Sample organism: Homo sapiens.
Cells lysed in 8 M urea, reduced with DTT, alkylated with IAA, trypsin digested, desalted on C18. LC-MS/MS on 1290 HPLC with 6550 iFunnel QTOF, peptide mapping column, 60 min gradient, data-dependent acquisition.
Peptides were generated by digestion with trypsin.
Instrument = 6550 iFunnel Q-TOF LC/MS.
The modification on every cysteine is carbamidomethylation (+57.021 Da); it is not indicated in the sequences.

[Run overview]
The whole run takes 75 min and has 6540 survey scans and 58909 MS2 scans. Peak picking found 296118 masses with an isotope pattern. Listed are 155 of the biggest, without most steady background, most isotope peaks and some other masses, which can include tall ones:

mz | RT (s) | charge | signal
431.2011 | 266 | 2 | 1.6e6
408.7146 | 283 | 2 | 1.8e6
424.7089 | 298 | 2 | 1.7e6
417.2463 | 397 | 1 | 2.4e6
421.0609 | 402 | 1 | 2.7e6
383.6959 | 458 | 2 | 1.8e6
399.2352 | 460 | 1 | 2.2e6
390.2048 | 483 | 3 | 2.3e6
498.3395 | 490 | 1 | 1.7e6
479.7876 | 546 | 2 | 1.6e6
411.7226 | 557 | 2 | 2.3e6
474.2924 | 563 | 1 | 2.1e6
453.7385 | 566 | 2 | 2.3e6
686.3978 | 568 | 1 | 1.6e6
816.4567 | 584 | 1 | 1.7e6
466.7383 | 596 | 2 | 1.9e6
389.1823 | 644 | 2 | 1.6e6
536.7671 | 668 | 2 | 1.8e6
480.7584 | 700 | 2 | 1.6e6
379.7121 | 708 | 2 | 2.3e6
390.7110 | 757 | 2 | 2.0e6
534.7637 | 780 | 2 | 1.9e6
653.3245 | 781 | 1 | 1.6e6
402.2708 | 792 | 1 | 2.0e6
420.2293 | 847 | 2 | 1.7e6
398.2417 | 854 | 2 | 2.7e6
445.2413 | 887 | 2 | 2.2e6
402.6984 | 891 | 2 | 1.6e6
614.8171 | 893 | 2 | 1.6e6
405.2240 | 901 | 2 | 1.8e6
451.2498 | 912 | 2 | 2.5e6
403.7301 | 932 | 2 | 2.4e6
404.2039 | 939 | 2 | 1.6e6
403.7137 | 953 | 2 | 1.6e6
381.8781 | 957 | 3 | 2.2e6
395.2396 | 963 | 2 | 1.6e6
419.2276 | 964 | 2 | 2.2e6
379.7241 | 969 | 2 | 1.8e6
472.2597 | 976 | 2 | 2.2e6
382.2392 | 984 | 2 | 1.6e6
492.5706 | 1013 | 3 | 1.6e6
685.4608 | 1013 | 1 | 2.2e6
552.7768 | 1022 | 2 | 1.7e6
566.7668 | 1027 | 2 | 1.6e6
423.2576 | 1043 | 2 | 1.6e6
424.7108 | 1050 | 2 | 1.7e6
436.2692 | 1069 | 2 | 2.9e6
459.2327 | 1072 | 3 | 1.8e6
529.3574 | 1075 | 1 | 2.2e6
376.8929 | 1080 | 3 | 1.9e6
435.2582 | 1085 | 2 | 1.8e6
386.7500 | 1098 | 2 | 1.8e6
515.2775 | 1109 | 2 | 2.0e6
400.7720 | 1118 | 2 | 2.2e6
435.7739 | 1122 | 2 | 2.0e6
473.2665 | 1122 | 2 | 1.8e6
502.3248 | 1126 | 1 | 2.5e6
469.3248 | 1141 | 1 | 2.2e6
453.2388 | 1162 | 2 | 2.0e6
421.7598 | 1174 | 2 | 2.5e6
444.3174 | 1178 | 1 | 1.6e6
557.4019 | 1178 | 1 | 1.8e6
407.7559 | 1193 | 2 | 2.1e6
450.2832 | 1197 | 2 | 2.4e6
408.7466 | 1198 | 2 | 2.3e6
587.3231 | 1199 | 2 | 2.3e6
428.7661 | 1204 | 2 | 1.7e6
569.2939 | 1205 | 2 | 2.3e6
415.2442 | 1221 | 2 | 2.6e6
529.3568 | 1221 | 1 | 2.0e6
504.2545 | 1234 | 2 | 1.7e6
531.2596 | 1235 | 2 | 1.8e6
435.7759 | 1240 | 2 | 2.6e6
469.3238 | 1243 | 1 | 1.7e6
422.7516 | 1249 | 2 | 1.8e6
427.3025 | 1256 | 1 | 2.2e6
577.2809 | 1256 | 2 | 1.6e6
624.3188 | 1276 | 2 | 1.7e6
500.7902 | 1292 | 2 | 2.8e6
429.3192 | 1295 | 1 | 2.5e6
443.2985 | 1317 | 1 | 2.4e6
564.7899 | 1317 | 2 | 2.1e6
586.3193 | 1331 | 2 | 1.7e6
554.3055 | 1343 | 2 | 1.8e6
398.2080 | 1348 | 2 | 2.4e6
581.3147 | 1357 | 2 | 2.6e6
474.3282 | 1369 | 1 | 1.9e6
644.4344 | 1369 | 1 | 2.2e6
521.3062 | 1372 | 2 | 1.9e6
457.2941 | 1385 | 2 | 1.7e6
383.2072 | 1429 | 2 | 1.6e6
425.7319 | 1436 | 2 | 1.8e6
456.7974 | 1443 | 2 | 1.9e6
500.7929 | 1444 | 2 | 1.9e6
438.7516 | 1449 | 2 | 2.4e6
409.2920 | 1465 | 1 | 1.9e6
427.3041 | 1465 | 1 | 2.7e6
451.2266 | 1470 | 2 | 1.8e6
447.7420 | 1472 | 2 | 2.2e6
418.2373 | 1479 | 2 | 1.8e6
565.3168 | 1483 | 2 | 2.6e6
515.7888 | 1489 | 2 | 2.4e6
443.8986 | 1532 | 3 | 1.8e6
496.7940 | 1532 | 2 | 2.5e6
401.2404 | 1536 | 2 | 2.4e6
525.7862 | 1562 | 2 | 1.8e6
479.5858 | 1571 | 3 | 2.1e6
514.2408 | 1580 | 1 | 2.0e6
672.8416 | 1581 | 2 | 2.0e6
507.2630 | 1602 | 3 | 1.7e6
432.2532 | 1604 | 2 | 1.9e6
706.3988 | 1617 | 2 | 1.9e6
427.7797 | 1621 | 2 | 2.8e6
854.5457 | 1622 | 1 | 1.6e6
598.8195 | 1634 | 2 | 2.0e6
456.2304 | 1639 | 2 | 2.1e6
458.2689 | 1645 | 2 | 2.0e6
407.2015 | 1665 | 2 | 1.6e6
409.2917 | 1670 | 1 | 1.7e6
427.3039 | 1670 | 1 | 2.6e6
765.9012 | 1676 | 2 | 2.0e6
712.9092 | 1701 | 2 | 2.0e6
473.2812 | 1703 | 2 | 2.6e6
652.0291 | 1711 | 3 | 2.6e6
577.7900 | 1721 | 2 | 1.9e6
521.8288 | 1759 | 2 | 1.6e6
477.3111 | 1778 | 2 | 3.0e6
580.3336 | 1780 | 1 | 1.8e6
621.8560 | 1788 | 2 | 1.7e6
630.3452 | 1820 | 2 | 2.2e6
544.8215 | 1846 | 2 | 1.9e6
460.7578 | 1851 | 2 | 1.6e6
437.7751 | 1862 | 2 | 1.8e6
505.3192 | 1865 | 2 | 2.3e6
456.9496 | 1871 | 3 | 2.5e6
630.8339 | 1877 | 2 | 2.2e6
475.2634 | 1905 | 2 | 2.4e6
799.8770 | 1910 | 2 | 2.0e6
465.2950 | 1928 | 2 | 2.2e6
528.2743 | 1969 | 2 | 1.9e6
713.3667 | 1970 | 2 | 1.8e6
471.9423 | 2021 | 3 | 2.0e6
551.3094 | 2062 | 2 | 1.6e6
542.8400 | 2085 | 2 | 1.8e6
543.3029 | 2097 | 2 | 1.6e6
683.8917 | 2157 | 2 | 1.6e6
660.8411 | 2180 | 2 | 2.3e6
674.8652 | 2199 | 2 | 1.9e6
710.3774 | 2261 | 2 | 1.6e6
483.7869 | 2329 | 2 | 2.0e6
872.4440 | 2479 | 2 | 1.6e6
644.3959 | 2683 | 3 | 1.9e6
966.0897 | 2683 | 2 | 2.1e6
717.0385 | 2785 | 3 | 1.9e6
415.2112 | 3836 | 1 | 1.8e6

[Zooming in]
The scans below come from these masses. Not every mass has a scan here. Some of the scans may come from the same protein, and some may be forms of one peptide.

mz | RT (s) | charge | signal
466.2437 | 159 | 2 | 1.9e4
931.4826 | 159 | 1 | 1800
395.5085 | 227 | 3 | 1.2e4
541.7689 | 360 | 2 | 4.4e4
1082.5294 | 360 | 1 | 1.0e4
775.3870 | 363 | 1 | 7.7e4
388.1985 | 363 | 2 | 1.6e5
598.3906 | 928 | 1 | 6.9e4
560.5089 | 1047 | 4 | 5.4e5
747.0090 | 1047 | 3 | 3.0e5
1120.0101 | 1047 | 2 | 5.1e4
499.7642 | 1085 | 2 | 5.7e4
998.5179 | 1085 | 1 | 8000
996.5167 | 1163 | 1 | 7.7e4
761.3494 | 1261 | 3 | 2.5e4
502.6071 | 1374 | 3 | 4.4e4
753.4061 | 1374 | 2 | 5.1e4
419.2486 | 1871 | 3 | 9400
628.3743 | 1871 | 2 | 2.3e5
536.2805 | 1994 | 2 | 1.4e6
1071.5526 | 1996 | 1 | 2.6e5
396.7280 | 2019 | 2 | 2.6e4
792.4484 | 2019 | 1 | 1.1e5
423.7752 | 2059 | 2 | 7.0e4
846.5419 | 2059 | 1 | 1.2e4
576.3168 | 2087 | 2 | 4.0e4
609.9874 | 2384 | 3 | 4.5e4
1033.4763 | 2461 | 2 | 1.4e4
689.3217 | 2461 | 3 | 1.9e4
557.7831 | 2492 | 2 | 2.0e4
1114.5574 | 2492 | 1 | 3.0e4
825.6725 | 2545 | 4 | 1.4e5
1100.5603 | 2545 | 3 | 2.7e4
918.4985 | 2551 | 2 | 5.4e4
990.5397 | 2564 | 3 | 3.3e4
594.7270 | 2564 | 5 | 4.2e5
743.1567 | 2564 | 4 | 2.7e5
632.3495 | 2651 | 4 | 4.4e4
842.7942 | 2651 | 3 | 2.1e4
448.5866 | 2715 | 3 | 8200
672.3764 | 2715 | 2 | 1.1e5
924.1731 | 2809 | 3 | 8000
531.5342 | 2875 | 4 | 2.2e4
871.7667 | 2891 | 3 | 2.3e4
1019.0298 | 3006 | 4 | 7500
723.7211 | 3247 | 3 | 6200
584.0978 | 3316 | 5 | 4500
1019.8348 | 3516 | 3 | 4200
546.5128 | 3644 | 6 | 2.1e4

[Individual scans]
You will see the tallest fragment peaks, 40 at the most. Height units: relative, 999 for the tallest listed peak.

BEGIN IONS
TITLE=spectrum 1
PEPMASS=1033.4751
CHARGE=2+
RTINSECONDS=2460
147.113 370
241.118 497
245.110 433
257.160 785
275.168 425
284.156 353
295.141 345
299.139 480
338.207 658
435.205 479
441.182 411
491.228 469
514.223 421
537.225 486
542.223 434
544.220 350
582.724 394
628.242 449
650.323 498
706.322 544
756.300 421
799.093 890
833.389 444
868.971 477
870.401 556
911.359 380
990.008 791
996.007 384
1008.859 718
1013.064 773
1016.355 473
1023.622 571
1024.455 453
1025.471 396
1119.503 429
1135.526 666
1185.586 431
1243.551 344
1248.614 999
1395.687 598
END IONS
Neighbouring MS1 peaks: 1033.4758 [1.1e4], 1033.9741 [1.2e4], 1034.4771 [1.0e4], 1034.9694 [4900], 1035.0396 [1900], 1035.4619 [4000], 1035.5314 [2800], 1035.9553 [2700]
Putative peptide: YYGGTEFIDELETLCQK
Estimated probability: 99%
Source protein: Serine hydroxymethyltransferase, cytosolic (SHMT1, P34896)
Assignments: 147.113 y1+, 257.160 y2-H2O+, 275.168 y2+, 299.139 a2+, 435.205 y3+, 441.182 b4+, 542.223 b5+, 833.389 y14-NH3++, 870.401 y15++, 1024.455 precursor-H2O++, 1135.526 y9+, 1248.614 y10+, 1395.687 y11+

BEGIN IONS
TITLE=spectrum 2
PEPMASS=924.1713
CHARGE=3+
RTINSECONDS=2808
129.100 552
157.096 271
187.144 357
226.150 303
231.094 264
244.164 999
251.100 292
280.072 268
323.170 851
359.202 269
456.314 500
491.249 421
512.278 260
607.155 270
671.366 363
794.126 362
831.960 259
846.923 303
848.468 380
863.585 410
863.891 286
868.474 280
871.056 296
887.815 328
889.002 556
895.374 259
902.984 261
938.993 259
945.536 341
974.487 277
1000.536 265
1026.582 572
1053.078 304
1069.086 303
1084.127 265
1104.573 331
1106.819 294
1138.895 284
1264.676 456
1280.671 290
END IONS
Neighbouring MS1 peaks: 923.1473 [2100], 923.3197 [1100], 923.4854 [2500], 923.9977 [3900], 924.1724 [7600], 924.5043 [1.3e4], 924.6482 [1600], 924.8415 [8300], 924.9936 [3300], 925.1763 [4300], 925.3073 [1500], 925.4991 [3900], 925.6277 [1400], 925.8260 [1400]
Putative peptide: LDYVDLYLIHFPVSVKPGEEVIPK
Estimated probability: 90%
Source protein: Aldo-keto reductase family 1 member C1 (AKR1C1, Q04828) (or a close relative)
Assignments: 129.100 y1-H2O+, 244.164 y2+, 456.314 y4+, 491.249 b4+, 831.960 y15++, 868.474 y8+, 1000.536 b17++, 1026.582 y18++

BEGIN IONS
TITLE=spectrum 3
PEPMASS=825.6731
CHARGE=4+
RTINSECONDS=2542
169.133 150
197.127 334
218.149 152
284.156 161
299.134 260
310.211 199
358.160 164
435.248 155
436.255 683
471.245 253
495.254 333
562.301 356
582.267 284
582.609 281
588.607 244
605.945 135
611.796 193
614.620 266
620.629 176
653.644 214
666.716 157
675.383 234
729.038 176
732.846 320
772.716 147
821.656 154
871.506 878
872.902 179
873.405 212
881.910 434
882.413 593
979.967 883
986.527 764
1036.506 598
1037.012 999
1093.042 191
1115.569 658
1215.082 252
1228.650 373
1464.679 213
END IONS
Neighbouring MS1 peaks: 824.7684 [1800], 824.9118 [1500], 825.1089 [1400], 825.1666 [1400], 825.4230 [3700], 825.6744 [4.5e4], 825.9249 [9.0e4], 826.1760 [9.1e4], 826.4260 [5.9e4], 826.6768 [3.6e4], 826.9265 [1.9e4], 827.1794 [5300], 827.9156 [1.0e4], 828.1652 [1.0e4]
Putative peptide: SALGSHREEPWVDPNSPVLLEDPVLCALAK
Estimated probability: 90%
Source protein: Aldo-keto reductase family 1 member C1 (AKR1C1, Q04828) (or a close relative)
Assignments: 169.133 internal PV-CO, 197.127 internal PV, 218.149 y2+, 299.134 internal PNS, 310.211 internal PVL, 358.160 internal LED, 436.255 y8++, 471.245 internal LLED, 495.254 internal PNSPV, 562.301 y5+, 620.629 b17+++, 653.644 b18+++, 675.383 y6+, 729.038 b20+++, 732.846 b13++, 871.506 y8+, 872.902 b16-H2O++, 873.405 b16-NH3++, 881.910 b16++, 882.413 b16++ isotope, 979.967 b18++, 986.527 y9+, 1036.506 b19++, 1037.012 b19++ isotope, 1093.042 b20++, 1115.569 y10+, 1215.082 b22++, 1228.650 y11+, 1464.679 b13+

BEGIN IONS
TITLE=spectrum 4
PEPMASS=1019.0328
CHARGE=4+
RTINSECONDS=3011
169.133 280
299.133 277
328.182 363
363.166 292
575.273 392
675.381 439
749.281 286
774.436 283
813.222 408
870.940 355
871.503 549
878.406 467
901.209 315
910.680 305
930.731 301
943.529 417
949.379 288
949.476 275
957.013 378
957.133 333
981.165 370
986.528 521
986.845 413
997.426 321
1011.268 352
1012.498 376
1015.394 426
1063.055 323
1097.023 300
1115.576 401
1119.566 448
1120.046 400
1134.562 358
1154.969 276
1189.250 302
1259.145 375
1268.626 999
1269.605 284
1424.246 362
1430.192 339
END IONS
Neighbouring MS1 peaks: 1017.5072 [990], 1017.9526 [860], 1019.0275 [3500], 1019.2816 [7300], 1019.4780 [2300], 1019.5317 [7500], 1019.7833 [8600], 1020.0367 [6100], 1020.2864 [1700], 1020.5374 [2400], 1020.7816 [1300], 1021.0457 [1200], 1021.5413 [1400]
Relative to scan 3, this peptide measures about 773.44 Da heavier. Shared peaks include scan 3's y6+, y8+, y9+ and y10+. Moved by the same mass, divided by the ion's charge: scan 3's b13++ to 1119.566 (b20++ here), b16++ to 1268.626 (b23++ here), b20+++ to 986.845 (b27+++ here).
Putative peptide: DIVLVAYSALGSHREEPWVDPNSPVLLEDPVLCALAK
Estimated probability: 90%
Source protein: Aldo-keto reductase family 1 member C1 (AKR1C1, Q04828) (or a close relative)
Assignments: 299.133 internal PNS, 328.182 b3+, 675.381 y6+, 774.436 b7+, 870.940 b16++, 871.503 y8+, 986.528 y9+, 986.845 b27+++, 1012.498 b18++, 1115.576 y10+, 1119.566 b20++, 1268.626 b23++

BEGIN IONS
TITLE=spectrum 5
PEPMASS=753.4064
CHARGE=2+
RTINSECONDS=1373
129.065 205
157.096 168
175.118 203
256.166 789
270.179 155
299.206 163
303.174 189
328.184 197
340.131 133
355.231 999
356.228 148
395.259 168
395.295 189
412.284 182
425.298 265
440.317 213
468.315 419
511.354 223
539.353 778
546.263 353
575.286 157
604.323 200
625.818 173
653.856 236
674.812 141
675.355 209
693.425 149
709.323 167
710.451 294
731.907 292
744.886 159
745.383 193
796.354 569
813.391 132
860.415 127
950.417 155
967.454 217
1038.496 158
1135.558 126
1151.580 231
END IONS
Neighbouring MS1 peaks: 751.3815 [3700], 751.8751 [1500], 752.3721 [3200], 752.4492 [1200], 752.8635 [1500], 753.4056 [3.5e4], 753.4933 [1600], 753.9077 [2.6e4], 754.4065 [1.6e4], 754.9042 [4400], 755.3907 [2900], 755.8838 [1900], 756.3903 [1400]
Putative peptide: GVVVLAK(carb)SYNEQR
Estimated probability: 90%
Source protein: Aldo-keto reductase family 1 member C1 (AKR1C1, Q04828) (or a close relative)
Assignments: 157.096 b2+, 175.118 y1+, 256.166 b3+, 303.174 y2+, 355.231 b4+, 356.228 internal LAK(carb), 440.317 a5+, 468.315 b5+, 511.354 a6+, 539.353 b6+, 546.263 y4+, 625.818 y10++, 675.355 y11++, 693.425 b7-NH3+, 709.323 y5+, 710.451 b7+, 744.886 precursor-NH3++, 745.383 precursor-NH3++ isotope, 796.354 y6+, 950.417 y7-NH3+, 967.454 y7+, 1038.496 y8+, 1151.580 y9+

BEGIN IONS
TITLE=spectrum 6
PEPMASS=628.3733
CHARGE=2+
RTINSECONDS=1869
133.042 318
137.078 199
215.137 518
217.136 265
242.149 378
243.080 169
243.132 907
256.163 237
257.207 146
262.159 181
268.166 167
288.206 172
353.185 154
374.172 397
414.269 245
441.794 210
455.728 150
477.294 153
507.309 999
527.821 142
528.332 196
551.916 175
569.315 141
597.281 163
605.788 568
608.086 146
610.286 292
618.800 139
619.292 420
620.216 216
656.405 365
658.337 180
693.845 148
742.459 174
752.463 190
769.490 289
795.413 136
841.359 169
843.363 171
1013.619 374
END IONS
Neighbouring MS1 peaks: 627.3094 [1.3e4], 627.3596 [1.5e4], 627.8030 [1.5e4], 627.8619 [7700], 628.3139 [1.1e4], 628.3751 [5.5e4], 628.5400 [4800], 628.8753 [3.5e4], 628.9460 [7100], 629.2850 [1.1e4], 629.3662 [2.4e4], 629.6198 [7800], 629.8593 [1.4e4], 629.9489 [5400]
Putative peptide: LEMILNKPGLK
Estimated probability: 99%
Source protein: Aldo-keto reductase family 1 member C1 (AKR1C1, Q04828) (or a close relative)
Assignments: 215.137 a2+, 243.132 b2+, 268.166 internal PGL, 374.172 b3+, 414.269 y4+, 441.794 y8++, 507.309 y9++, 656.405 y6+, 752.463 y7-NH3+, 769.490 y7+, 1013.619 y9+

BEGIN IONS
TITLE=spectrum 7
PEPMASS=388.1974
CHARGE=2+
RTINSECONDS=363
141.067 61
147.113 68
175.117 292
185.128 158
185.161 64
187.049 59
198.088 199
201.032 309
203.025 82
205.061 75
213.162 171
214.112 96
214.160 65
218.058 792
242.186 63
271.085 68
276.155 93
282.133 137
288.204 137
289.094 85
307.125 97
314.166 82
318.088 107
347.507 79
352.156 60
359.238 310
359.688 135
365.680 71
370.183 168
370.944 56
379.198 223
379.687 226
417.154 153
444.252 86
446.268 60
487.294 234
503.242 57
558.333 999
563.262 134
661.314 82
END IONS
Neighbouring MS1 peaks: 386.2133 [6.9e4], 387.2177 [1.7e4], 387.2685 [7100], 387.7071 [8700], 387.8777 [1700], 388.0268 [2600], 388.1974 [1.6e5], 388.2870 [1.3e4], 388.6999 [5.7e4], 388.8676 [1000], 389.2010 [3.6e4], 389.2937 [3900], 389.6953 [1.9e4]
Putative peptide: GCAQALR
Estimated probability: 99%
Source protein: Adenosylhomocysteinase (AHCY, P23526)
Assignments: 175.117 y1+, 185.128 internal AL, 218.058 b2+, 271.085 b3-H2O+, 288.204 y2+, 289.094 b3+, 359.238 y3+, 359.688 y6++, 379.198 precursor-H2O++, 379.687 precursor-NH3++, 417.154 b4+, 487.294 y4+, 558.333 y5+

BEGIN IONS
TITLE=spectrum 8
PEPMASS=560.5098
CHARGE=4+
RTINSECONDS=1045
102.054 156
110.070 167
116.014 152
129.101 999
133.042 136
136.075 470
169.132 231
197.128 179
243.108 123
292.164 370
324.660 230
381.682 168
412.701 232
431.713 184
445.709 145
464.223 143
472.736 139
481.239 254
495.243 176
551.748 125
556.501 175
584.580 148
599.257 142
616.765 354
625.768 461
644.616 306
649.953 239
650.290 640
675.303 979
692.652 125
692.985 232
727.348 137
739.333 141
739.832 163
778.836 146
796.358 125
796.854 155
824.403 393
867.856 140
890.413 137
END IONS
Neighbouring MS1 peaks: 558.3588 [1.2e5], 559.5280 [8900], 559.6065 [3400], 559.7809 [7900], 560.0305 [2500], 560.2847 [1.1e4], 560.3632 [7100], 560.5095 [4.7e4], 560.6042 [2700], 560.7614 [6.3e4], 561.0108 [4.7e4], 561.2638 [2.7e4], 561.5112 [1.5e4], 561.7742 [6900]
Putative peptide: YKPVCNQVECHPYFNQR
Estimated probability: 99%
Source protein: Aldo-keto reductase family 1 member C1 (AKR1C1, Q04828) (or a close relative)
Assignments: 102.054 immonium E, 110.070 immonium H, 133.042 immonium C(cam), 136.075 immonium Y, 169.132 internal PV-CO, 197.128 internal PV, 243.108 internal NQ, 292.164 b2+, 324.660 b5++, 381.682 b6++, 412.701 y6++, 445.709 b7++, 495.243 b8++, 584.580 y13+++, 599.257 internal PVCNQ, 616.765 y9-H2O++, 625.768 y9++, 649.953 y15+++, 650.290 internal PYFNQ, 675.303 y10++, 692.652 y16+++, 692.985 y16+++ isotope, 727.348 y5+, 739.333 y11++, 739.832 y11++ isotope, 796.358 y12++, 796.854 y12++ isotope, 824.403 y6+, 867.856 y13-NH3++, 890.413 b7+

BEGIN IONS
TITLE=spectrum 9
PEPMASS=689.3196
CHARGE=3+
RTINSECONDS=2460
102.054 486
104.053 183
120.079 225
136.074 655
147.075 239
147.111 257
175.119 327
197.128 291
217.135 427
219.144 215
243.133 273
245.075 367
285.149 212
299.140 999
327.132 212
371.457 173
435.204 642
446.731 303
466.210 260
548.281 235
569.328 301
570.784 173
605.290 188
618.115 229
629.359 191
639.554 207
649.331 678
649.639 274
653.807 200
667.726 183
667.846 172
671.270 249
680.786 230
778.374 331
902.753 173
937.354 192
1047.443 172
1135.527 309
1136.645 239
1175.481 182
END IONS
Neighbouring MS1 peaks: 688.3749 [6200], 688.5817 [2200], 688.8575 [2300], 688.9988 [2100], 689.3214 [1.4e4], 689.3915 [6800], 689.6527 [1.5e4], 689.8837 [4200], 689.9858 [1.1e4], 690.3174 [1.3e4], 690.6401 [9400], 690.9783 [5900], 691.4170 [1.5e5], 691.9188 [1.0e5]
Same neutral mass as scan 1, at another charge and at about the same time. The peaks in common include that scan's y1+, y3+ and y9+.
Putative peptide: YYGGTEFIDELETLCQK
Estimated probability: 99%
Source protein: Serine hydroxymethyltransferase, cytosolic (SHMT1, P34896)
Assignments: 102.054 immonium E, 120.079 immonium F, 136.074 immonium Y, 147.111 y1+, 243.133 internal EL, 245.075 internal DE, 299.140 a2+, 327.132 b2+, 435.204 y3+, 548.281 y4+, 649.331 y5+, 671.270 b6+, 778.374 y6+, 1135.527 y9+, 1175.481 b10+

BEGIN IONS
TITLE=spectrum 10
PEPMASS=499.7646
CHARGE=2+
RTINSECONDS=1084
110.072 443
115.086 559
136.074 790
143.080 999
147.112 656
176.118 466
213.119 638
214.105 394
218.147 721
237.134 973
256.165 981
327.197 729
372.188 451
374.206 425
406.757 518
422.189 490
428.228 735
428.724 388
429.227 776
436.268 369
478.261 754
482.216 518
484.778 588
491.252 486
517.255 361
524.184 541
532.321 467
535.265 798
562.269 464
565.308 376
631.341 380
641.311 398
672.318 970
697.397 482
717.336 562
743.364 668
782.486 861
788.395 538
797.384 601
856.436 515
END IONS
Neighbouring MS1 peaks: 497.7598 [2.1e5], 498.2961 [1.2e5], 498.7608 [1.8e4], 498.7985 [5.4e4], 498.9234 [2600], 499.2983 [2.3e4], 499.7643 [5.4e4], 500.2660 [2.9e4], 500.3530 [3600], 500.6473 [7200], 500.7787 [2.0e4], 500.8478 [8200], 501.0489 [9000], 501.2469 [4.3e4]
Putative peptide: (carb)-VIAHTQMR
Estimated probability: 85%
Source protein: Large ribosomal subunit protein uL3 (RPL3, P39023)
Assignments: 110.072 immonium H, 115.086 a1+, 143.080 b1+, 256.165 b2+, 327.197 b3+, 372.188 y6++, 428.724 y7++, 491.252 precursor-NH3++, 517.255 y4-H2O+, 535.265 y4+, 565.308 b5+, 672.318 y5+, 743.364 y6+, 856.436 y7+

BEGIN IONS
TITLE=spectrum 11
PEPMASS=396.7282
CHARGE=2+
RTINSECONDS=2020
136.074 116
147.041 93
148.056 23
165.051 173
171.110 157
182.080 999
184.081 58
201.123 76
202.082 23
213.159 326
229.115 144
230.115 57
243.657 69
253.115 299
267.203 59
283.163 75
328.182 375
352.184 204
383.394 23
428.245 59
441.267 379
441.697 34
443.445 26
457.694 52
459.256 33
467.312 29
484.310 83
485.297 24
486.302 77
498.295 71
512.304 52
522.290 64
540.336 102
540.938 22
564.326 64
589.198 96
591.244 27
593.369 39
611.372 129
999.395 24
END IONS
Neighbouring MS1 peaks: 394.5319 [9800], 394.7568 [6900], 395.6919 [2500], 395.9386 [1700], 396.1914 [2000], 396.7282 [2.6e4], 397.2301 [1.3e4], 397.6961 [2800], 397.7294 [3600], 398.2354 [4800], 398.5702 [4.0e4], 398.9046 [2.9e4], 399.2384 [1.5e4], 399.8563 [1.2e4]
Putative peptide: DIVLVAY
Estimated probability: 95%
Source protein: Aldo-keto reductase family 1 member C1 (AKR1C1, Q04828) (or a close relative)
Assignments: 136.074 immonium Y, 171.110 internal VA, 182.080 y1+, 201.123 a2+, 213.159 internal IV, 229.115 b2+, 253.115 y2+, 328.182 b3+, 352.184 y3+, 441.267 b4+, 540.336 b5+, 611.372 b6+

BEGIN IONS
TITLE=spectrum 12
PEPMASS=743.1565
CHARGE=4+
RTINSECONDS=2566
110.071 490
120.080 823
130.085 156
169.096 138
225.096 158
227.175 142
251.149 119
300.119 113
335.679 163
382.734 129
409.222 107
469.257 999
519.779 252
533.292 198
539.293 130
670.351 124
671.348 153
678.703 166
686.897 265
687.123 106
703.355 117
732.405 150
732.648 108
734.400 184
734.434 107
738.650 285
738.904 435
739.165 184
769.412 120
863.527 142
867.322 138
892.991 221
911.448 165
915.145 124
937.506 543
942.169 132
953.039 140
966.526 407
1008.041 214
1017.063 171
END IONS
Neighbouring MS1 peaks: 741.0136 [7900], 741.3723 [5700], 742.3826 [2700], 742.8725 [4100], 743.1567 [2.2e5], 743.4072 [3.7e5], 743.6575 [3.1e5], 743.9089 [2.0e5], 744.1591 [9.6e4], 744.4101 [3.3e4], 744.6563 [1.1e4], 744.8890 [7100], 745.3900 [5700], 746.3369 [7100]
Putative peptide: LLSHSLLVTLASHLPSDFTPAVHASLDK
Estimated probability: 90%
Source protein: Hemoglobin subunit alpha (HBA, P01966, Bos taurus) (or a close relative), a common contaminant
Assignments: 110.071 immonium H, 120.080 immonium F, 130.085 y1-NH3+, 169.096 internal PA, 225.096 internal SH, 227.175 b2+, 251.149 internal HL, 300.119 internal PSD, 335.679 y6++, 382.734 b7++, 469.257 y9++, 519.779 y10++, 533.292 y5+, 670.351 y6+, 686.897 b13++, 734.400 b21+++, 734.434 b14-H2O++, 738.650 precursor-H2O++++, 738.904 precursor-NH3++++, 769.412 y7+, 863.527 b8+, 892.991 b17++, 911.448 y17++, 915.145 y26+++, 937.506 y9+, 966.526 b18++, 1008.041 b19-H2O++, 1017.063 b19++

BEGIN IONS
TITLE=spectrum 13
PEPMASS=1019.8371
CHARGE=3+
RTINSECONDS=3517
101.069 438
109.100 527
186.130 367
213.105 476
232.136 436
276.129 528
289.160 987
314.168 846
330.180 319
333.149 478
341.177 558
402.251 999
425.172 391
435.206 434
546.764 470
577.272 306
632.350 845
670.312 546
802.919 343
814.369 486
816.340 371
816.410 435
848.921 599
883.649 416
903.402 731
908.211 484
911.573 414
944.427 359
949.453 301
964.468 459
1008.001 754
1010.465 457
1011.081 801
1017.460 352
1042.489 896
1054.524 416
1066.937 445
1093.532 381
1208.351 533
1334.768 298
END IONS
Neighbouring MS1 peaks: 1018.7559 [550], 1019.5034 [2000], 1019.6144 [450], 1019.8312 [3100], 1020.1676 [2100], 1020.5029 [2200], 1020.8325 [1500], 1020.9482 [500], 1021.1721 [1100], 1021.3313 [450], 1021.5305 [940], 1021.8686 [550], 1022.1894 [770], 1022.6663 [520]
Putative peptide: unknown

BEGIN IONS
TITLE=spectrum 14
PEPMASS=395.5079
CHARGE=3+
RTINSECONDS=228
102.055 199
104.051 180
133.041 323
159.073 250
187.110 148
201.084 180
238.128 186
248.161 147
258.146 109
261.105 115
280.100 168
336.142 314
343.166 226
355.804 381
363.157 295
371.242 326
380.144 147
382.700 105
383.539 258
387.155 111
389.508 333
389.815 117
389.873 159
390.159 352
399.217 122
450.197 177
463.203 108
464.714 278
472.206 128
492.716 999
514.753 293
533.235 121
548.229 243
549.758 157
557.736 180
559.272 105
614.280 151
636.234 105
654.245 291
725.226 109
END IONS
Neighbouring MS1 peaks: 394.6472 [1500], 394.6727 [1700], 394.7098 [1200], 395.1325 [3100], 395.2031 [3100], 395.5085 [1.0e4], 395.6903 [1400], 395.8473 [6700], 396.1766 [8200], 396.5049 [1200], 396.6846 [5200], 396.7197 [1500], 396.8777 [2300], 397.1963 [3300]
Putative peptide: AESHNDCPVR
Estimated probability: 90%
Source protein: Uridine phosphorylase 1 (UPP1, Q16831)
Assignments: 102.055 immonium E, 201.084 b2+, 261.105 b5-H2O++, 371.242 y3+, 389.508 precursor-H2O+++, 492.716 y8++, 548.229 y9-H2O++, 636.234 b6-H2O+, 654.245 b6+

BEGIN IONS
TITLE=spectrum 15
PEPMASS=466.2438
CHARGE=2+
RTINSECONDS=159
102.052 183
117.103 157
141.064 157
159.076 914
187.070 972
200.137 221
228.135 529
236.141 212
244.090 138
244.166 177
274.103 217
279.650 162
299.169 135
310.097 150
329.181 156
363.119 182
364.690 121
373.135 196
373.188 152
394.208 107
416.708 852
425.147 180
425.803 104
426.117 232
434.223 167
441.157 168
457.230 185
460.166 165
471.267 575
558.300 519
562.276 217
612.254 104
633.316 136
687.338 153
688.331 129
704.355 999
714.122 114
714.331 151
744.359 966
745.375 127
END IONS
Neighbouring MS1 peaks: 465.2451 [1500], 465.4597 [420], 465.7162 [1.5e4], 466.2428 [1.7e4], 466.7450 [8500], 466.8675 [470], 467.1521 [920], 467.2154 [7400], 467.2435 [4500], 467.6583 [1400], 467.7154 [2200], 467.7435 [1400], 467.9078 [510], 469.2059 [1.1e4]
Putative peptide: VQAAQSEAK
Estimated probability: 99%
Source protein: MICOS complex subunit MIC60 (IMMT, Q16891)
Assignments: 200.137 a2+, 228.135 b2+, 299.169 b3+, 329.181 y3-H2O+, 416.708 y8++, 434.223 y4+, 457.230 precursor-H2O++, 562.276 y5+, 633.316 y6+, 687.338 y7-NH3+, 704.355 y7+, 714.331 b7+

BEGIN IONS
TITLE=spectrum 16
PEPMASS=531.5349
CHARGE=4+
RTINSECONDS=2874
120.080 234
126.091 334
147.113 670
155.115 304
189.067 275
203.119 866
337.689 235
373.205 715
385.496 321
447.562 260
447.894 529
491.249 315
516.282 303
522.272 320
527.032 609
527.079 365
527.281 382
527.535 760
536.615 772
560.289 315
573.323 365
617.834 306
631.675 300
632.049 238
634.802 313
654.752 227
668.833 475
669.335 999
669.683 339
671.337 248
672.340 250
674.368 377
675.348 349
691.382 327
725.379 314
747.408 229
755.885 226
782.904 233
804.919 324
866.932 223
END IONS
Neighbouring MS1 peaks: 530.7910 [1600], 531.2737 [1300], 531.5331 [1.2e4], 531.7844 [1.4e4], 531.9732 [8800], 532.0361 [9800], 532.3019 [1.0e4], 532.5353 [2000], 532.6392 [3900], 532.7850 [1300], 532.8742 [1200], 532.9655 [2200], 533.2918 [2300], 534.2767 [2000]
Putative peptide: no reliable match

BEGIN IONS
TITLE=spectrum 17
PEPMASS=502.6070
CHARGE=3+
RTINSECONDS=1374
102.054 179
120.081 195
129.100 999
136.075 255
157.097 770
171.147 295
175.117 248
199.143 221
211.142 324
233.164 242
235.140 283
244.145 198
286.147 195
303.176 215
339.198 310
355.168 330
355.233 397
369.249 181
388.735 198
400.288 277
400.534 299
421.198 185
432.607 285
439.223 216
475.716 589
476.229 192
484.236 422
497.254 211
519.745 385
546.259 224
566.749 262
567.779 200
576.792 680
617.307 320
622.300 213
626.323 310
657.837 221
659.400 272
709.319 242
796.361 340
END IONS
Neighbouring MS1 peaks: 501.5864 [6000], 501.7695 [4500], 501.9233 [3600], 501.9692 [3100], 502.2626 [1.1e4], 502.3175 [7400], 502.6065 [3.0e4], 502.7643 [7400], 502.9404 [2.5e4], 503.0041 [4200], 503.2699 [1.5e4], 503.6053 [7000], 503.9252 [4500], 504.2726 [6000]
Same neutral mass as scan 5, in a different charge state and at about the same time. Recurring here: that scan's b2+, b4+, y1+, y2+, y4+, y5+ and y6+.
Putative peptide: GVVVLAK(carb)SYNEQR
Estimated probability: 90%
Source protein: Aldo-keto reductase family 1 member C1 (AKR1C1, Q04828) (or a close relative)
Assignments: 102.054 immonium E, 129.100 a2+, 136.075 immonium Y, 157.097 b2+, 171.147 internal VV-CO, 175.117 y1+, 199.143 internal VV, 286.147 y2-NH3+, 303.176 y2+, 355.168 y5++, 355.233 b4+, 475.716 y7-NH3++, 484.236 y7++, 519.745 y8++, 546.259 y4+, 567.779 y9-NH3++, 617.307 y10-NH3++, 657.837 b12-NH3++, 709.319 y5+, 796.361 y6+

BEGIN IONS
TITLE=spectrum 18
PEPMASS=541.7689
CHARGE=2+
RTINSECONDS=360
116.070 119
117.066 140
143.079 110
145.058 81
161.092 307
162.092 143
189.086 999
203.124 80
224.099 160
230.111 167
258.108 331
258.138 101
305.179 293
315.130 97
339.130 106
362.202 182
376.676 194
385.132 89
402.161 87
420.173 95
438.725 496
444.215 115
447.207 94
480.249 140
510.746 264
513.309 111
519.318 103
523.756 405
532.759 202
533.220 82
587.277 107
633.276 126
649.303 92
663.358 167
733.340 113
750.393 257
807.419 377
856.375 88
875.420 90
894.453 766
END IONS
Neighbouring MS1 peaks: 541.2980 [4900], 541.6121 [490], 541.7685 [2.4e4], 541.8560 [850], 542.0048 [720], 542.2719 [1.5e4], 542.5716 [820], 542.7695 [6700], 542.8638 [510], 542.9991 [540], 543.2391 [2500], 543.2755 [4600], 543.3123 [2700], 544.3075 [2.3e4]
Putative peptide: STSGSSGLTTGK
Estimated probability: 99%
Source protein: MICOS complex subunit MIC60 (IMMT, Q16891)
Assignments: 161.092 a2+, 189.086 b2+, 258.108 b3-H2O+, 305.179 y3+, 315.130 b4-H2O+, 402.161 b5-H2O+, 420.173 b5+, 438.725 y10-H2O++, 519.318 y5+, 532.759 precursor-H2O++, 663.358 y7+, 750.393 y8+, 807.419 y9+, 894.453 y10+

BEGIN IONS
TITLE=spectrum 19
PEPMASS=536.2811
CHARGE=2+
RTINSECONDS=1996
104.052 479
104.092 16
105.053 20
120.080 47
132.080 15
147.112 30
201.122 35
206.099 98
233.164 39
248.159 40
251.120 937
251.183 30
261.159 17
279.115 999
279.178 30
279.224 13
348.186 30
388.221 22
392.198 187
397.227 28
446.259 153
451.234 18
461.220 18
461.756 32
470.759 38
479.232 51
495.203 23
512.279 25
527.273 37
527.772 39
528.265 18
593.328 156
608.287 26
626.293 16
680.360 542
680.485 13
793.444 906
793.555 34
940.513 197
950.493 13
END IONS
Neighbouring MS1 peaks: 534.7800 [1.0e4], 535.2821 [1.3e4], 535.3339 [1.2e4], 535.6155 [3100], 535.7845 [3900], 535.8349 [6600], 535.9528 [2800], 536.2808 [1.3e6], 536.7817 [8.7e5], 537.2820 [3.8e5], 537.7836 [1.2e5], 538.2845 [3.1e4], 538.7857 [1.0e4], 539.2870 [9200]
Putative peptide: MFLSFPTTK
Estimated probability: 99%
Source protein: Hemoglobin subunit alpha (HBA, P01966, Bos taurus) (or a close relative), a common contaminant
Assignments: 104.052 immonium M, 120.080 immonium F, 147.112 y1+, 201.122 internal LS, 233.164 internal FL-CO, 248.159 y2+, 251.120 a2+, 261.159 internal FL, 279.115 b2+, 388.221 y7-H2O++, 392.198 b3+, 397.227 y7++, 446.259 y4+, 451.234 a4+, 461.220 b4-H2O+, 461.756 y8-H2O++, 470.759 y8++, 479.232 b4+, 527.273 precursor-H2O++, 527.772 precursor-NH3++, 593.328 y5+, 608.287 b5-H2O+, 626.293 b5+, 680.360 y6+, 793.444 y7+, 940.513 y8+

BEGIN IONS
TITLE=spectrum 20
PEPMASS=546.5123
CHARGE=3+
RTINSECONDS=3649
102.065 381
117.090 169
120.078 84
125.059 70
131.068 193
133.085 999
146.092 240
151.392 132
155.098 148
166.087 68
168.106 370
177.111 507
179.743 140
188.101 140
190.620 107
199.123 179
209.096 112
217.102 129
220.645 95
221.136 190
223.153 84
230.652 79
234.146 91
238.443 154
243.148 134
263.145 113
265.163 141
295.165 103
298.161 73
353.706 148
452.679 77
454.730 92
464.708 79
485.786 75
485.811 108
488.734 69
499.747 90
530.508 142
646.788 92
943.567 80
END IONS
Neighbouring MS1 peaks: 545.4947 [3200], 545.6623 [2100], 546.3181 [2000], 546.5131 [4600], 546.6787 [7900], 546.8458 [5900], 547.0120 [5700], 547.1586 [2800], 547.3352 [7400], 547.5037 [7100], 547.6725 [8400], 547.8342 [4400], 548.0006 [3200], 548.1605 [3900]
Putative peptide: no reliable match

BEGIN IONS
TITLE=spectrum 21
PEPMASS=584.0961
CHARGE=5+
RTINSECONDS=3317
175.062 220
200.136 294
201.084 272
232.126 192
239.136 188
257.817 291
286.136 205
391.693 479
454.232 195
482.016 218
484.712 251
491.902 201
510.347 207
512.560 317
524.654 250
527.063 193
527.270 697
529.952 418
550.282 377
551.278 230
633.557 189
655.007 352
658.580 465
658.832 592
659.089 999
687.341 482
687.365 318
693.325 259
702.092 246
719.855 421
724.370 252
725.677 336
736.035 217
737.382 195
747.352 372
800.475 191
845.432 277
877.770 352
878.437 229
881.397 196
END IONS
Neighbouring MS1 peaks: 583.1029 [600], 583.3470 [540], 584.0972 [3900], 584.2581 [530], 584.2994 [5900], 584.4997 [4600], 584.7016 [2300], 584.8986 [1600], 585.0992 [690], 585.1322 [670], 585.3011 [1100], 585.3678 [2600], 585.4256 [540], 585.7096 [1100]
Putative peptide: no reliable match

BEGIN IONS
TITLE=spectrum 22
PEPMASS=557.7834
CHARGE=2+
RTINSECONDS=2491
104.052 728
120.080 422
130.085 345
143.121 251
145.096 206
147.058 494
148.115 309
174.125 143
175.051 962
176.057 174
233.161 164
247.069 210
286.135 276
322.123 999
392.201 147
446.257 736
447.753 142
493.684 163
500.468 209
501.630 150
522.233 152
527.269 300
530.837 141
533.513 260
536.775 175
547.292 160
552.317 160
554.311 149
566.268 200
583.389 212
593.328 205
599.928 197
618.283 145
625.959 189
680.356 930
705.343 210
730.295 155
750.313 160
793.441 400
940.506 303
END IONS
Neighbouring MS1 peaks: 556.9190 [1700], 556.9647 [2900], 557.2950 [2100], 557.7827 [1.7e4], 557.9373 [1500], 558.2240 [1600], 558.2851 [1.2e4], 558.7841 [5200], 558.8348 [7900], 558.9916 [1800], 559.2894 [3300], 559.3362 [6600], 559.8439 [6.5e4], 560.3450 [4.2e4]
Against scan 19, this peptide measures about 43.00 Da heavier. The peaks in common include scan 19's y4+, y5+, y6+, y7+ and y8+. Moved by the same mass: scan 19's b2+ to 322.123, b4+ to 522.233.
Putative peptide: (carb)-MFLSFPTTK
Estimated probability: 90%
Source protein: Hemoglobin subunit alpha (HBA, P01966, Bos taurus) (or a close relative), a common contaminant
Assignments: 104.052 immonium M, 120.080 immonium F, 130.085 y1-NH3+, 147.058 a1+, 175.051 b1+, 176.057 b1+ isotope, 322.123 b2+, 446.257 y4+, 522.233 b4+, 593.328 y5+, 680.356 y6+, 793.441 y7+, 940.506 y8+

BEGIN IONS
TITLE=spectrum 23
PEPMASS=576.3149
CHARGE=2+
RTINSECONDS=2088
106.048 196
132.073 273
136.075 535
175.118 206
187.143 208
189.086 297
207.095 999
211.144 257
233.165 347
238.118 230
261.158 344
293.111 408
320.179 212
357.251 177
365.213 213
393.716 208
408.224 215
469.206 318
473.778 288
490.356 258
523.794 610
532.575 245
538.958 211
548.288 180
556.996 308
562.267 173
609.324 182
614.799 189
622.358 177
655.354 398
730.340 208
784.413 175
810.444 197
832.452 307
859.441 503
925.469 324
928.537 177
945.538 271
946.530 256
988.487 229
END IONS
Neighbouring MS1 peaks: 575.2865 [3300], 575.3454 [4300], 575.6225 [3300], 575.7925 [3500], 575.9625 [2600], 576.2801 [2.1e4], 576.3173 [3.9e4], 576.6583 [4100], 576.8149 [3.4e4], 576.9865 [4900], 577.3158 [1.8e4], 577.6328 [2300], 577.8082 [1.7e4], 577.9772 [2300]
Putative peptide: FLANVSTVLTS
Estimated probability: 55%
Source protein: Hemoglobin subunit alpha (HBA, P01966, Bos taurus) (or a close relative), a common contaminant, if the peptide is right
Assignments: 106.048 y1+, 189.086 y2-H2O+, 207.095 y2+, 233.165 a2+, 261.158 b2+, 320.179 y3+, 832.452 b8+, 945.538 b9+

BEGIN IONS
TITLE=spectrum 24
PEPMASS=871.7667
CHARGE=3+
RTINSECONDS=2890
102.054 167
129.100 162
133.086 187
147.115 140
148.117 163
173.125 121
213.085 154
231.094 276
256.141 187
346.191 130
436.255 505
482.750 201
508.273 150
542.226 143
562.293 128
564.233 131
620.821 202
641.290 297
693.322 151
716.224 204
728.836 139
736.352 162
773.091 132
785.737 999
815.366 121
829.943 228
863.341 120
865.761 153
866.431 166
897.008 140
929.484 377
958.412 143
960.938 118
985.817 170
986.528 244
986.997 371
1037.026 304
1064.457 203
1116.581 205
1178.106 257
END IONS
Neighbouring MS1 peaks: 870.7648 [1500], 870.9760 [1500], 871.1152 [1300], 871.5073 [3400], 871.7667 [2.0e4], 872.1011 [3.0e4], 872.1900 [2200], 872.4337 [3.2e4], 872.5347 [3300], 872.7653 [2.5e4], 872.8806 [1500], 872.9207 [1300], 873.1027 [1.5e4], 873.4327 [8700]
Putative peptide: EEPWVDPNSPVLLEDPVLCALAK with a sodium ion in place of a proton (+21.982 Da); the site is not settled
Estimated probability: 40%
Source protein: Aldo-keto reductase family 1 member C1 (AKR1C1, Q04828) (or a close relative), if the peptide is right
Assignments: 102.054 a1+, 147.115 y1+, 231.094 a2+, 436.255 y8++, 542.226 b4+, 562.293 y5+, 641.290 b5+, 785.737 y21+++, 865.761 precursor-H2O+++, 986.528 y9+, 986.997 y18++, 1178.106 y21++

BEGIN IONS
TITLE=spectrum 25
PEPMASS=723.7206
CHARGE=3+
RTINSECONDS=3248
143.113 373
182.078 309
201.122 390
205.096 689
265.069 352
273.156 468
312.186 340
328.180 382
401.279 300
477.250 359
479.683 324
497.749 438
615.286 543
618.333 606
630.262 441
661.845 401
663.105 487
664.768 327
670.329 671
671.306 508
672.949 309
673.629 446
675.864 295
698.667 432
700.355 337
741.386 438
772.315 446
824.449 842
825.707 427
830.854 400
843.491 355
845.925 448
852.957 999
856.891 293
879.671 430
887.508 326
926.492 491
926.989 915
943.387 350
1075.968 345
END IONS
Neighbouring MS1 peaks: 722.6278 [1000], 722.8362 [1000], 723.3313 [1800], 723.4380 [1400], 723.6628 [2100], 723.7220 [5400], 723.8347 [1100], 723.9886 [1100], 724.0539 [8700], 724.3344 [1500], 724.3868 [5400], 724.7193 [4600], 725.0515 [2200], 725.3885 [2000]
Putative peptide: GFLFGPSLAQELGLGCVLIR + a sodium ion in place of a proton (+21.982 Da) (site open)
Estimated probability: 40%
Source protein: Adenine phosphoribosyltransferase (APRT, P07741), if the peptide is right
Assignments: 205.096 b2+, 675.864 y12++, 824.449 y15++, 852.957 y16++, 887.508 y8+, 926.492 y17++, 926.989 y17++ isotope

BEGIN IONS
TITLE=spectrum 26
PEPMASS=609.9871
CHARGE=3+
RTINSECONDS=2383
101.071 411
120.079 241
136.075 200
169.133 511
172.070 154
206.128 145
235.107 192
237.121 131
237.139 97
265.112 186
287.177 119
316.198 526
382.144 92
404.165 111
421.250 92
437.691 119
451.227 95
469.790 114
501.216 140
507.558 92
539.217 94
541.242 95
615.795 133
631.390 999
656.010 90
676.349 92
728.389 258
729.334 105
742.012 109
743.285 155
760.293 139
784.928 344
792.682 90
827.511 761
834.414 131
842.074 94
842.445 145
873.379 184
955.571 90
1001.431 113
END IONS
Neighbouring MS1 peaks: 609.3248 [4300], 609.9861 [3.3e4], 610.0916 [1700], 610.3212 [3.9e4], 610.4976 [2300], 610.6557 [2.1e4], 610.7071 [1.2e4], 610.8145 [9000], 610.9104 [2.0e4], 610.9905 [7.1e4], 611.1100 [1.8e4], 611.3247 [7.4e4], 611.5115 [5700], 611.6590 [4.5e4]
Putative peptide: TYYMSGGLQPVPIVFR
Estimated probability: 90%
Source protein: Pyruvate dehydrogenase E1 component subunit beta, mitochondrial (PDHB, P11177)
Assignments: 101.071 immonium Q, 120.079 immonium F, 136.075 immonium Y, 237.121 a2+, 316.198 y5++, 382.144 internal YMS, 421.250 y3+, 631.390 y5+, 760.293 b7+, 827.511 y7+, 873.379 b8+, 955.571 y8+, 1001.431 b9+

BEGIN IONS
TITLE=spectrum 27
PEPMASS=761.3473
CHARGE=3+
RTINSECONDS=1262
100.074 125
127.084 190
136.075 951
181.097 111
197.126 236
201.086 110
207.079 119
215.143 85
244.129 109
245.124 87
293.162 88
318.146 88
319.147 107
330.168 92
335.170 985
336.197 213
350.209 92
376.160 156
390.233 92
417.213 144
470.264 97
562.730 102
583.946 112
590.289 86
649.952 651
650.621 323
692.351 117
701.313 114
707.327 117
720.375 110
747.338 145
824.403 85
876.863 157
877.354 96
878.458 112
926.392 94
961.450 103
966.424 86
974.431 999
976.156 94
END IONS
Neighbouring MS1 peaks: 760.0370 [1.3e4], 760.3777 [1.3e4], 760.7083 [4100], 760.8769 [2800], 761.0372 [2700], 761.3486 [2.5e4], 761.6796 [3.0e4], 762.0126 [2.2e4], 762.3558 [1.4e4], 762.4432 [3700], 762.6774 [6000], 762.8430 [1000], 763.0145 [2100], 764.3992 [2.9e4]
Putative peptide: (carb)-YKPVCNQVECHPYFNQR
Estimated probability: 20%
Could also be: YK(carb)PVCNQVECHPYFNQR, 20%
Source protein: Aldo-keto reductase family 1 member C1 (AKR1C1, Q04828) (or a close relative), if the peptide is right
Assignments (top candidate): 136.075 immonium Y, 197.126 internal PV, 207.079 b1+, 318.146 b2-NH3+, 335.170 b2+, 417.213 y3+, 649.952 y15+++, 824.403 y6+, 961.450 y7+, 974.431 y15++

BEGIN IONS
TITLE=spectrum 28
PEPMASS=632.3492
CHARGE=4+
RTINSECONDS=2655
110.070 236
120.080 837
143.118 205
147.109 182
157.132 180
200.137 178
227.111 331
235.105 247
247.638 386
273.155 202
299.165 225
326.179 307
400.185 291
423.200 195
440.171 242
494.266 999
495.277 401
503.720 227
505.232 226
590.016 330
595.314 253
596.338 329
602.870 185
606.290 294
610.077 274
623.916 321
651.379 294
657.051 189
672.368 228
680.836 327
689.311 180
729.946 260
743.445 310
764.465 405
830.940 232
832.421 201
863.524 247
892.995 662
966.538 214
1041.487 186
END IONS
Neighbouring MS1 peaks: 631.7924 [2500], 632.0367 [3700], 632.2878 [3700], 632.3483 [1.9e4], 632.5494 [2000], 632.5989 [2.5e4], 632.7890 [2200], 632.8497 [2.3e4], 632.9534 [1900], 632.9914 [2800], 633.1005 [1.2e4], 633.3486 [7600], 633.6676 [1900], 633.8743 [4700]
Compared with scan 12, the neutral mass is about 443.23 Da lighter. The peaks in common include that scan's b8+, b17++ and b18++. Shifted by that mass, divided by the ion's charge: scan 12's y7+ to 326.179 (y3+ here), y9+ to 494.266 (y5+ here), y9++ to 247.638 (y5++ here).
Putative peptide: LLSHSLLVTLASHLPSDFTPAVHA
Estimated probability: 90%
Source protein: Hemoglobin subunit alpha (HBA, P01966, Bos taurus) (or a close relative), a common contaminant
Assignments: 110.070 immonium H, 120.080 immonium F, 227.111 y2+, 247.638 y5++, 326.179 y3+, 494.266 y5+, 595.314 y6+, 651.379 b6+, 680.836 y13-H2O++, 743.445 b14++, 764.465 b7+, 832.421 y16++, 863.524 b8+, 892.995 b17++, 966.538 b18++, 1041.487 y10+

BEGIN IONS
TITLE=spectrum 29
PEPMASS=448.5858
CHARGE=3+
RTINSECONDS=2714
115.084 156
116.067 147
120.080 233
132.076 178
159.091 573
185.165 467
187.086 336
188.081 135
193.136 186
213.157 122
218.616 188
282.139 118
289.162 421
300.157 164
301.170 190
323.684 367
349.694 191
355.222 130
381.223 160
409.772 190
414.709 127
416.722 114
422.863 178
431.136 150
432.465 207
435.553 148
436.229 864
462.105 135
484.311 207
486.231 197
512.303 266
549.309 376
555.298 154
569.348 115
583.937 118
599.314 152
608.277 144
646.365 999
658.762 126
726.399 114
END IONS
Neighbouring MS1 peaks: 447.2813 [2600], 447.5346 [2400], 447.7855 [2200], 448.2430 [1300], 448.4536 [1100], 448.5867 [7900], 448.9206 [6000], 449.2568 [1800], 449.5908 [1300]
Putative peptide: VLGELWPLFGGR
Estimated probability: 99%
Source protein: ATP-binding cassette sub-family D member 3 (ABCD3, P28288)
Assignments: 120.080 immonium F, 159.091 immonium W, 185.165 a2+, 213.157 b2+, 218.616 y4++, 289.162 y3+, 323.684 y6++, 416.722 y7++, 436.229 y4+, 484.311 a5+, 486.231 internal GELW, 512.303 b5+, 549.309 y5+, 646.365 y6+

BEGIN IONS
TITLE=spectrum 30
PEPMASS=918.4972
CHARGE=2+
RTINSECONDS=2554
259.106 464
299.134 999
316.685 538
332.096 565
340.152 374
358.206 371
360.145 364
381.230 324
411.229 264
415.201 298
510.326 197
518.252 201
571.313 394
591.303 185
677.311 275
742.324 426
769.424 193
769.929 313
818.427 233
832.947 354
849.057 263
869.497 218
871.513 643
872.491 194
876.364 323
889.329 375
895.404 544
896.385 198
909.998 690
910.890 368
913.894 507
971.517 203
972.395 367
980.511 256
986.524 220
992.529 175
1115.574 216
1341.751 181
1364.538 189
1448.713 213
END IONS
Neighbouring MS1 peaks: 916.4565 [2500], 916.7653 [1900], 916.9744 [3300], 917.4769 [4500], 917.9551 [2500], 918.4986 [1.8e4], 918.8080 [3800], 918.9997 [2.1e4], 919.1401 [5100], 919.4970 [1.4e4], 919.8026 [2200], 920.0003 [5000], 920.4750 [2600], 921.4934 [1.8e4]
Against scan 3, this peptide measures about 1463.68 Da lighter. Shared peaks include that scan's y8+, y9+ and y10+.
Putative peptide: PNSPVLLEDPVLCALAK
Estimated probability: 60%
Source protein: Aldo-keto reductase family 1 member C1 (AKR1C1, Q04828) (or a close relative), if the peptide is right
Assignments: 299.134 b3+, 591.303 b6-NH3+, 769.424 y14++, 769.929 y14++ isotope, 871.513 y8+, 909.998 precursor-NH3++, 986.524 y9+, 1115.574 y10+, 1341.751 y12+

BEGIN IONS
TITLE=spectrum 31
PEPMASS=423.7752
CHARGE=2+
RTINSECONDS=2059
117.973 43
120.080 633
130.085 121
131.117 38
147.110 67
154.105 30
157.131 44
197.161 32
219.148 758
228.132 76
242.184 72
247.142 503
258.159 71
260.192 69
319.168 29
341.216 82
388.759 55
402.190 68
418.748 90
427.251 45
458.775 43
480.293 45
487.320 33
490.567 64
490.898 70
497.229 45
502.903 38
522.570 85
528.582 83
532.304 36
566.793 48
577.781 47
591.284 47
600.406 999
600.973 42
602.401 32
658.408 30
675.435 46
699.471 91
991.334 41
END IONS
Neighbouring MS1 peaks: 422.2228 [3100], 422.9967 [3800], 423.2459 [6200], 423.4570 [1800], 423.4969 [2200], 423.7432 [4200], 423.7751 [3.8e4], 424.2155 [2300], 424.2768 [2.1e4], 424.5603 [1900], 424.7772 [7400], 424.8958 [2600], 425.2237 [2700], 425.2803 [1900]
Putative peptide: FVLNLIK
Estimated probability: 98%
Source protein: Ribosome biogenesis protein BRX1 homolog (BRIX1, Q8TDN6)
Assignments: 120.080 immonium F, 130.085 y1-NH3+, 147.110 y1+, 219.148 a2+, 228.132 internal LN, 242.184 y2-H2O+, 247.142 b2+, 260.192 y2+, 341.216 internal LNL, 487.320 y4+, 600.406 y5+, 699.471 y6+

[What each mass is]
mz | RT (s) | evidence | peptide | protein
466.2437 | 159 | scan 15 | VQAAQSEAK | IMMT
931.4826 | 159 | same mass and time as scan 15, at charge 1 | VQAAQSEAK | IMMT
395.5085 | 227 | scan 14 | AESHNDCPVR | UPP1
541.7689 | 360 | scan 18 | STSGSSGLTTGK | IMMT
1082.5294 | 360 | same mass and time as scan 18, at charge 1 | STSGSSGLTTGK | IMMT
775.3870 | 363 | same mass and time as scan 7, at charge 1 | GCAQALR | AHCY
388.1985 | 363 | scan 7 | GCAQALR | AHCY
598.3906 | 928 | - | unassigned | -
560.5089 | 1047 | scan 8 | YKPVCNQVECHPYFNQR | AKR1C1 (or a close relative)
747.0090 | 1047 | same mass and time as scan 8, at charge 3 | YKPVCNQVECHPYFNQR | AKR1C1 (or a close relative)
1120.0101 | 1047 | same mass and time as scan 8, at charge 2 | YKPVCNQVECHPYFNQR | AKR1C1 (or a close relative)
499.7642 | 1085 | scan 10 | (carb)-VIAHTQMR | RPL3
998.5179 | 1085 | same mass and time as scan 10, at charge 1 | (carb)-VIAHTQMR | RPL3
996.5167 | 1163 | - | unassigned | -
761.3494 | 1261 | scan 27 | (carb)-YKPVCNQVECHPYFNQR (only a guess) | AKR1C1 (or a close relative), if the peptide is right
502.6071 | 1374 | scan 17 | GVVVLAK(carb)SYNEQR | AKR1C1 (or a close relative)
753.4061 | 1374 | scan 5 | GVVVLAK(carb)SYNEQR | AKR1C1 (or a close relative)
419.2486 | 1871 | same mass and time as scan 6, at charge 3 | LEMILNKPGLK | AKR1C1 (or a close relative)
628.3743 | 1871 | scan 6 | LEMILNKPGLK | AKR1C1 (or a close relative)
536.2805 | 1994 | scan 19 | MFLSFPTTK | HBA of Bos taurus (or a close relative), a contaminant
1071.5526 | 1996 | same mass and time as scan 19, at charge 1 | MFLSFPTTK | HBA of Bos taurus (or a close relative), a contaminant
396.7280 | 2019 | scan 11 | DIVLVAY | AKR1C1 (or a close relative)
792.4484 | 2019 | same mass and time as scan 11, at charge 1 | DIVLVAY | AKR1C1 (or a close relative)
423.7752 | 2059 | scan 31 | FVLNLIK | BRIX1
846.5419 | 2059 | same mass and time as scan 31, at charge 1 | FVLNLIK | BRIX1
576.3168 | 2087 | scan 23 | FLANVSTVLTS (uncertain) | HBA of Bos taurus (or a close relative), a contaminant, if the peptide is right
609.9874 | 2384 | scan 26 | TYYMSGGLQPVPIVFR | PDHB
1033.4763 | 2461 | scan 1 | YYGGTEFIDELETLCQK | SHMT1
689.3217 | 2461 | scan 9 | YYGGTEFIDELETLCQK | SHMT1
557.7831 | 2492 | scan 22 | (carb)-MFLSFPTTK | HBA of Bos taurus (or a close relative), a contaminant
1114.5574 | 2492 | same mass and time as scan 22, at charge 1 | (carb)-MFLSFPTTK | HBA of Bos taurus (or a close relative), a contaminant
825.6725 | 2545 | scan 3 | SALGSHREEPWVDPNSPVLLEDPVLCALAK | AKR1C1 (or a close relative)
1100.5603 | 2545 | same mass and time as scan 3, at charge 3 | SALGSHREEPWVDPNSPVLLEDPVLCALAK | AKR1C1 (or a close relative)
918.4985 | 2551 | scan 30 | PNSPVLLEDPVLCALAK (uncertain) | AKR1C1 (or a close relative), if the peptide is right
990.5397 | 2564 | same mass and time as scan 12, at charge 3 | LLSHSLLVTLASHLPSDFTPAVHASLDK | HBA of Bos taurus (or a close relative), a contaminant
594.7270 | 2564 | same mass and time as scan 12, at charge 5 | LLSHSLLVTLASHLPSDFTPAVHASLDK | HBA of Bos taurus (or a close relative), a contaminant
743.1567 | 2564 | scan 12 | LLSHSLLVTLASHLPSDFTPAVHASLDK | HBA of Bos taurus (or a close relative), a contaminant
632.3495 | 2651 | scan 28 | LLSHSLLVTLASHLPSDFTPAVHA | HBA of Bos taurus (or a close relative), a contaminant
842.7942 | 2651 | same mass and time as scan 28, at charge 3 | LLSHSLLVTLASHLPSDFTPAVHA | HBA of Bos taurus (or a close relative), a contaminant
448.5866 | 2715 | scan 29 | VLGELWPLFGGR | ABCD3
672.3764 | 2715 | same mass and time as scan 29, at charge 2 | VLGELWPLFGGR | ABCD3
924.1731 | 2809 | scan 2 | LDYVDLYLIHFPVSVKPGEEVIPK | AKR1C1 (or a close relative)
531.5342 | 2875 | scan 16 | unassigned | -
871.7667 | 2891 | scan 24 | EEPWVDPNSPVLLEDPVLCALAK with a sodium ion in place of a proton (+21.982 Da) (unlocalised) (only a guess) | AKR1C1 (or a close relative), if the peptide is right
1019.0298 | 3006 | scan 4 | DIVLVAYSALGSHREEPWVDPNSPVLLEDPVLCALAK | AKR1C1 (or a close relative)
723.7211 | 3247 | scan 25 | GFLFGPSLAQELGLGCVLIR plus a sodium ion in place of a proton (+21.982 Da), site not determined (only a guess) | APRT, if the peptide is right
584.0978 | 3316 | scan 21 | unassigned | -
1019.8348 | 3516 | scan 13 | unassigned | -
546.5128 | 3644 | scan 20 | unassigned | -

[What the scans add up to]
- Scans 2, 3, 4, 5, 6, 8, 11 and 17: 7 peptides of Aldo-keto reductase family 1 member C1 (AKR1C1, Q04828). These scans cover residues 108-131, 173-200, 210-246 and 264-276 of its 323 residues. Each could also come from a close relative. Scans 24, 27 and 30 may belong here too.
- Scans 12, 19, 22 and 28: 3 peptides of Hemoglobin subunit alpha (HBA, P01966, Bos taurus), a common contaminant. These scans cover residues 33-41 and 101-128 of its 142 residues. Scan 23 may belong here too.
- Scans 15 and 18: 2 peptides of MICOS complex subunit MIC60 (IMMT, Q16891). These scans cover residues 34-45 and 345-353 of its 758 residues.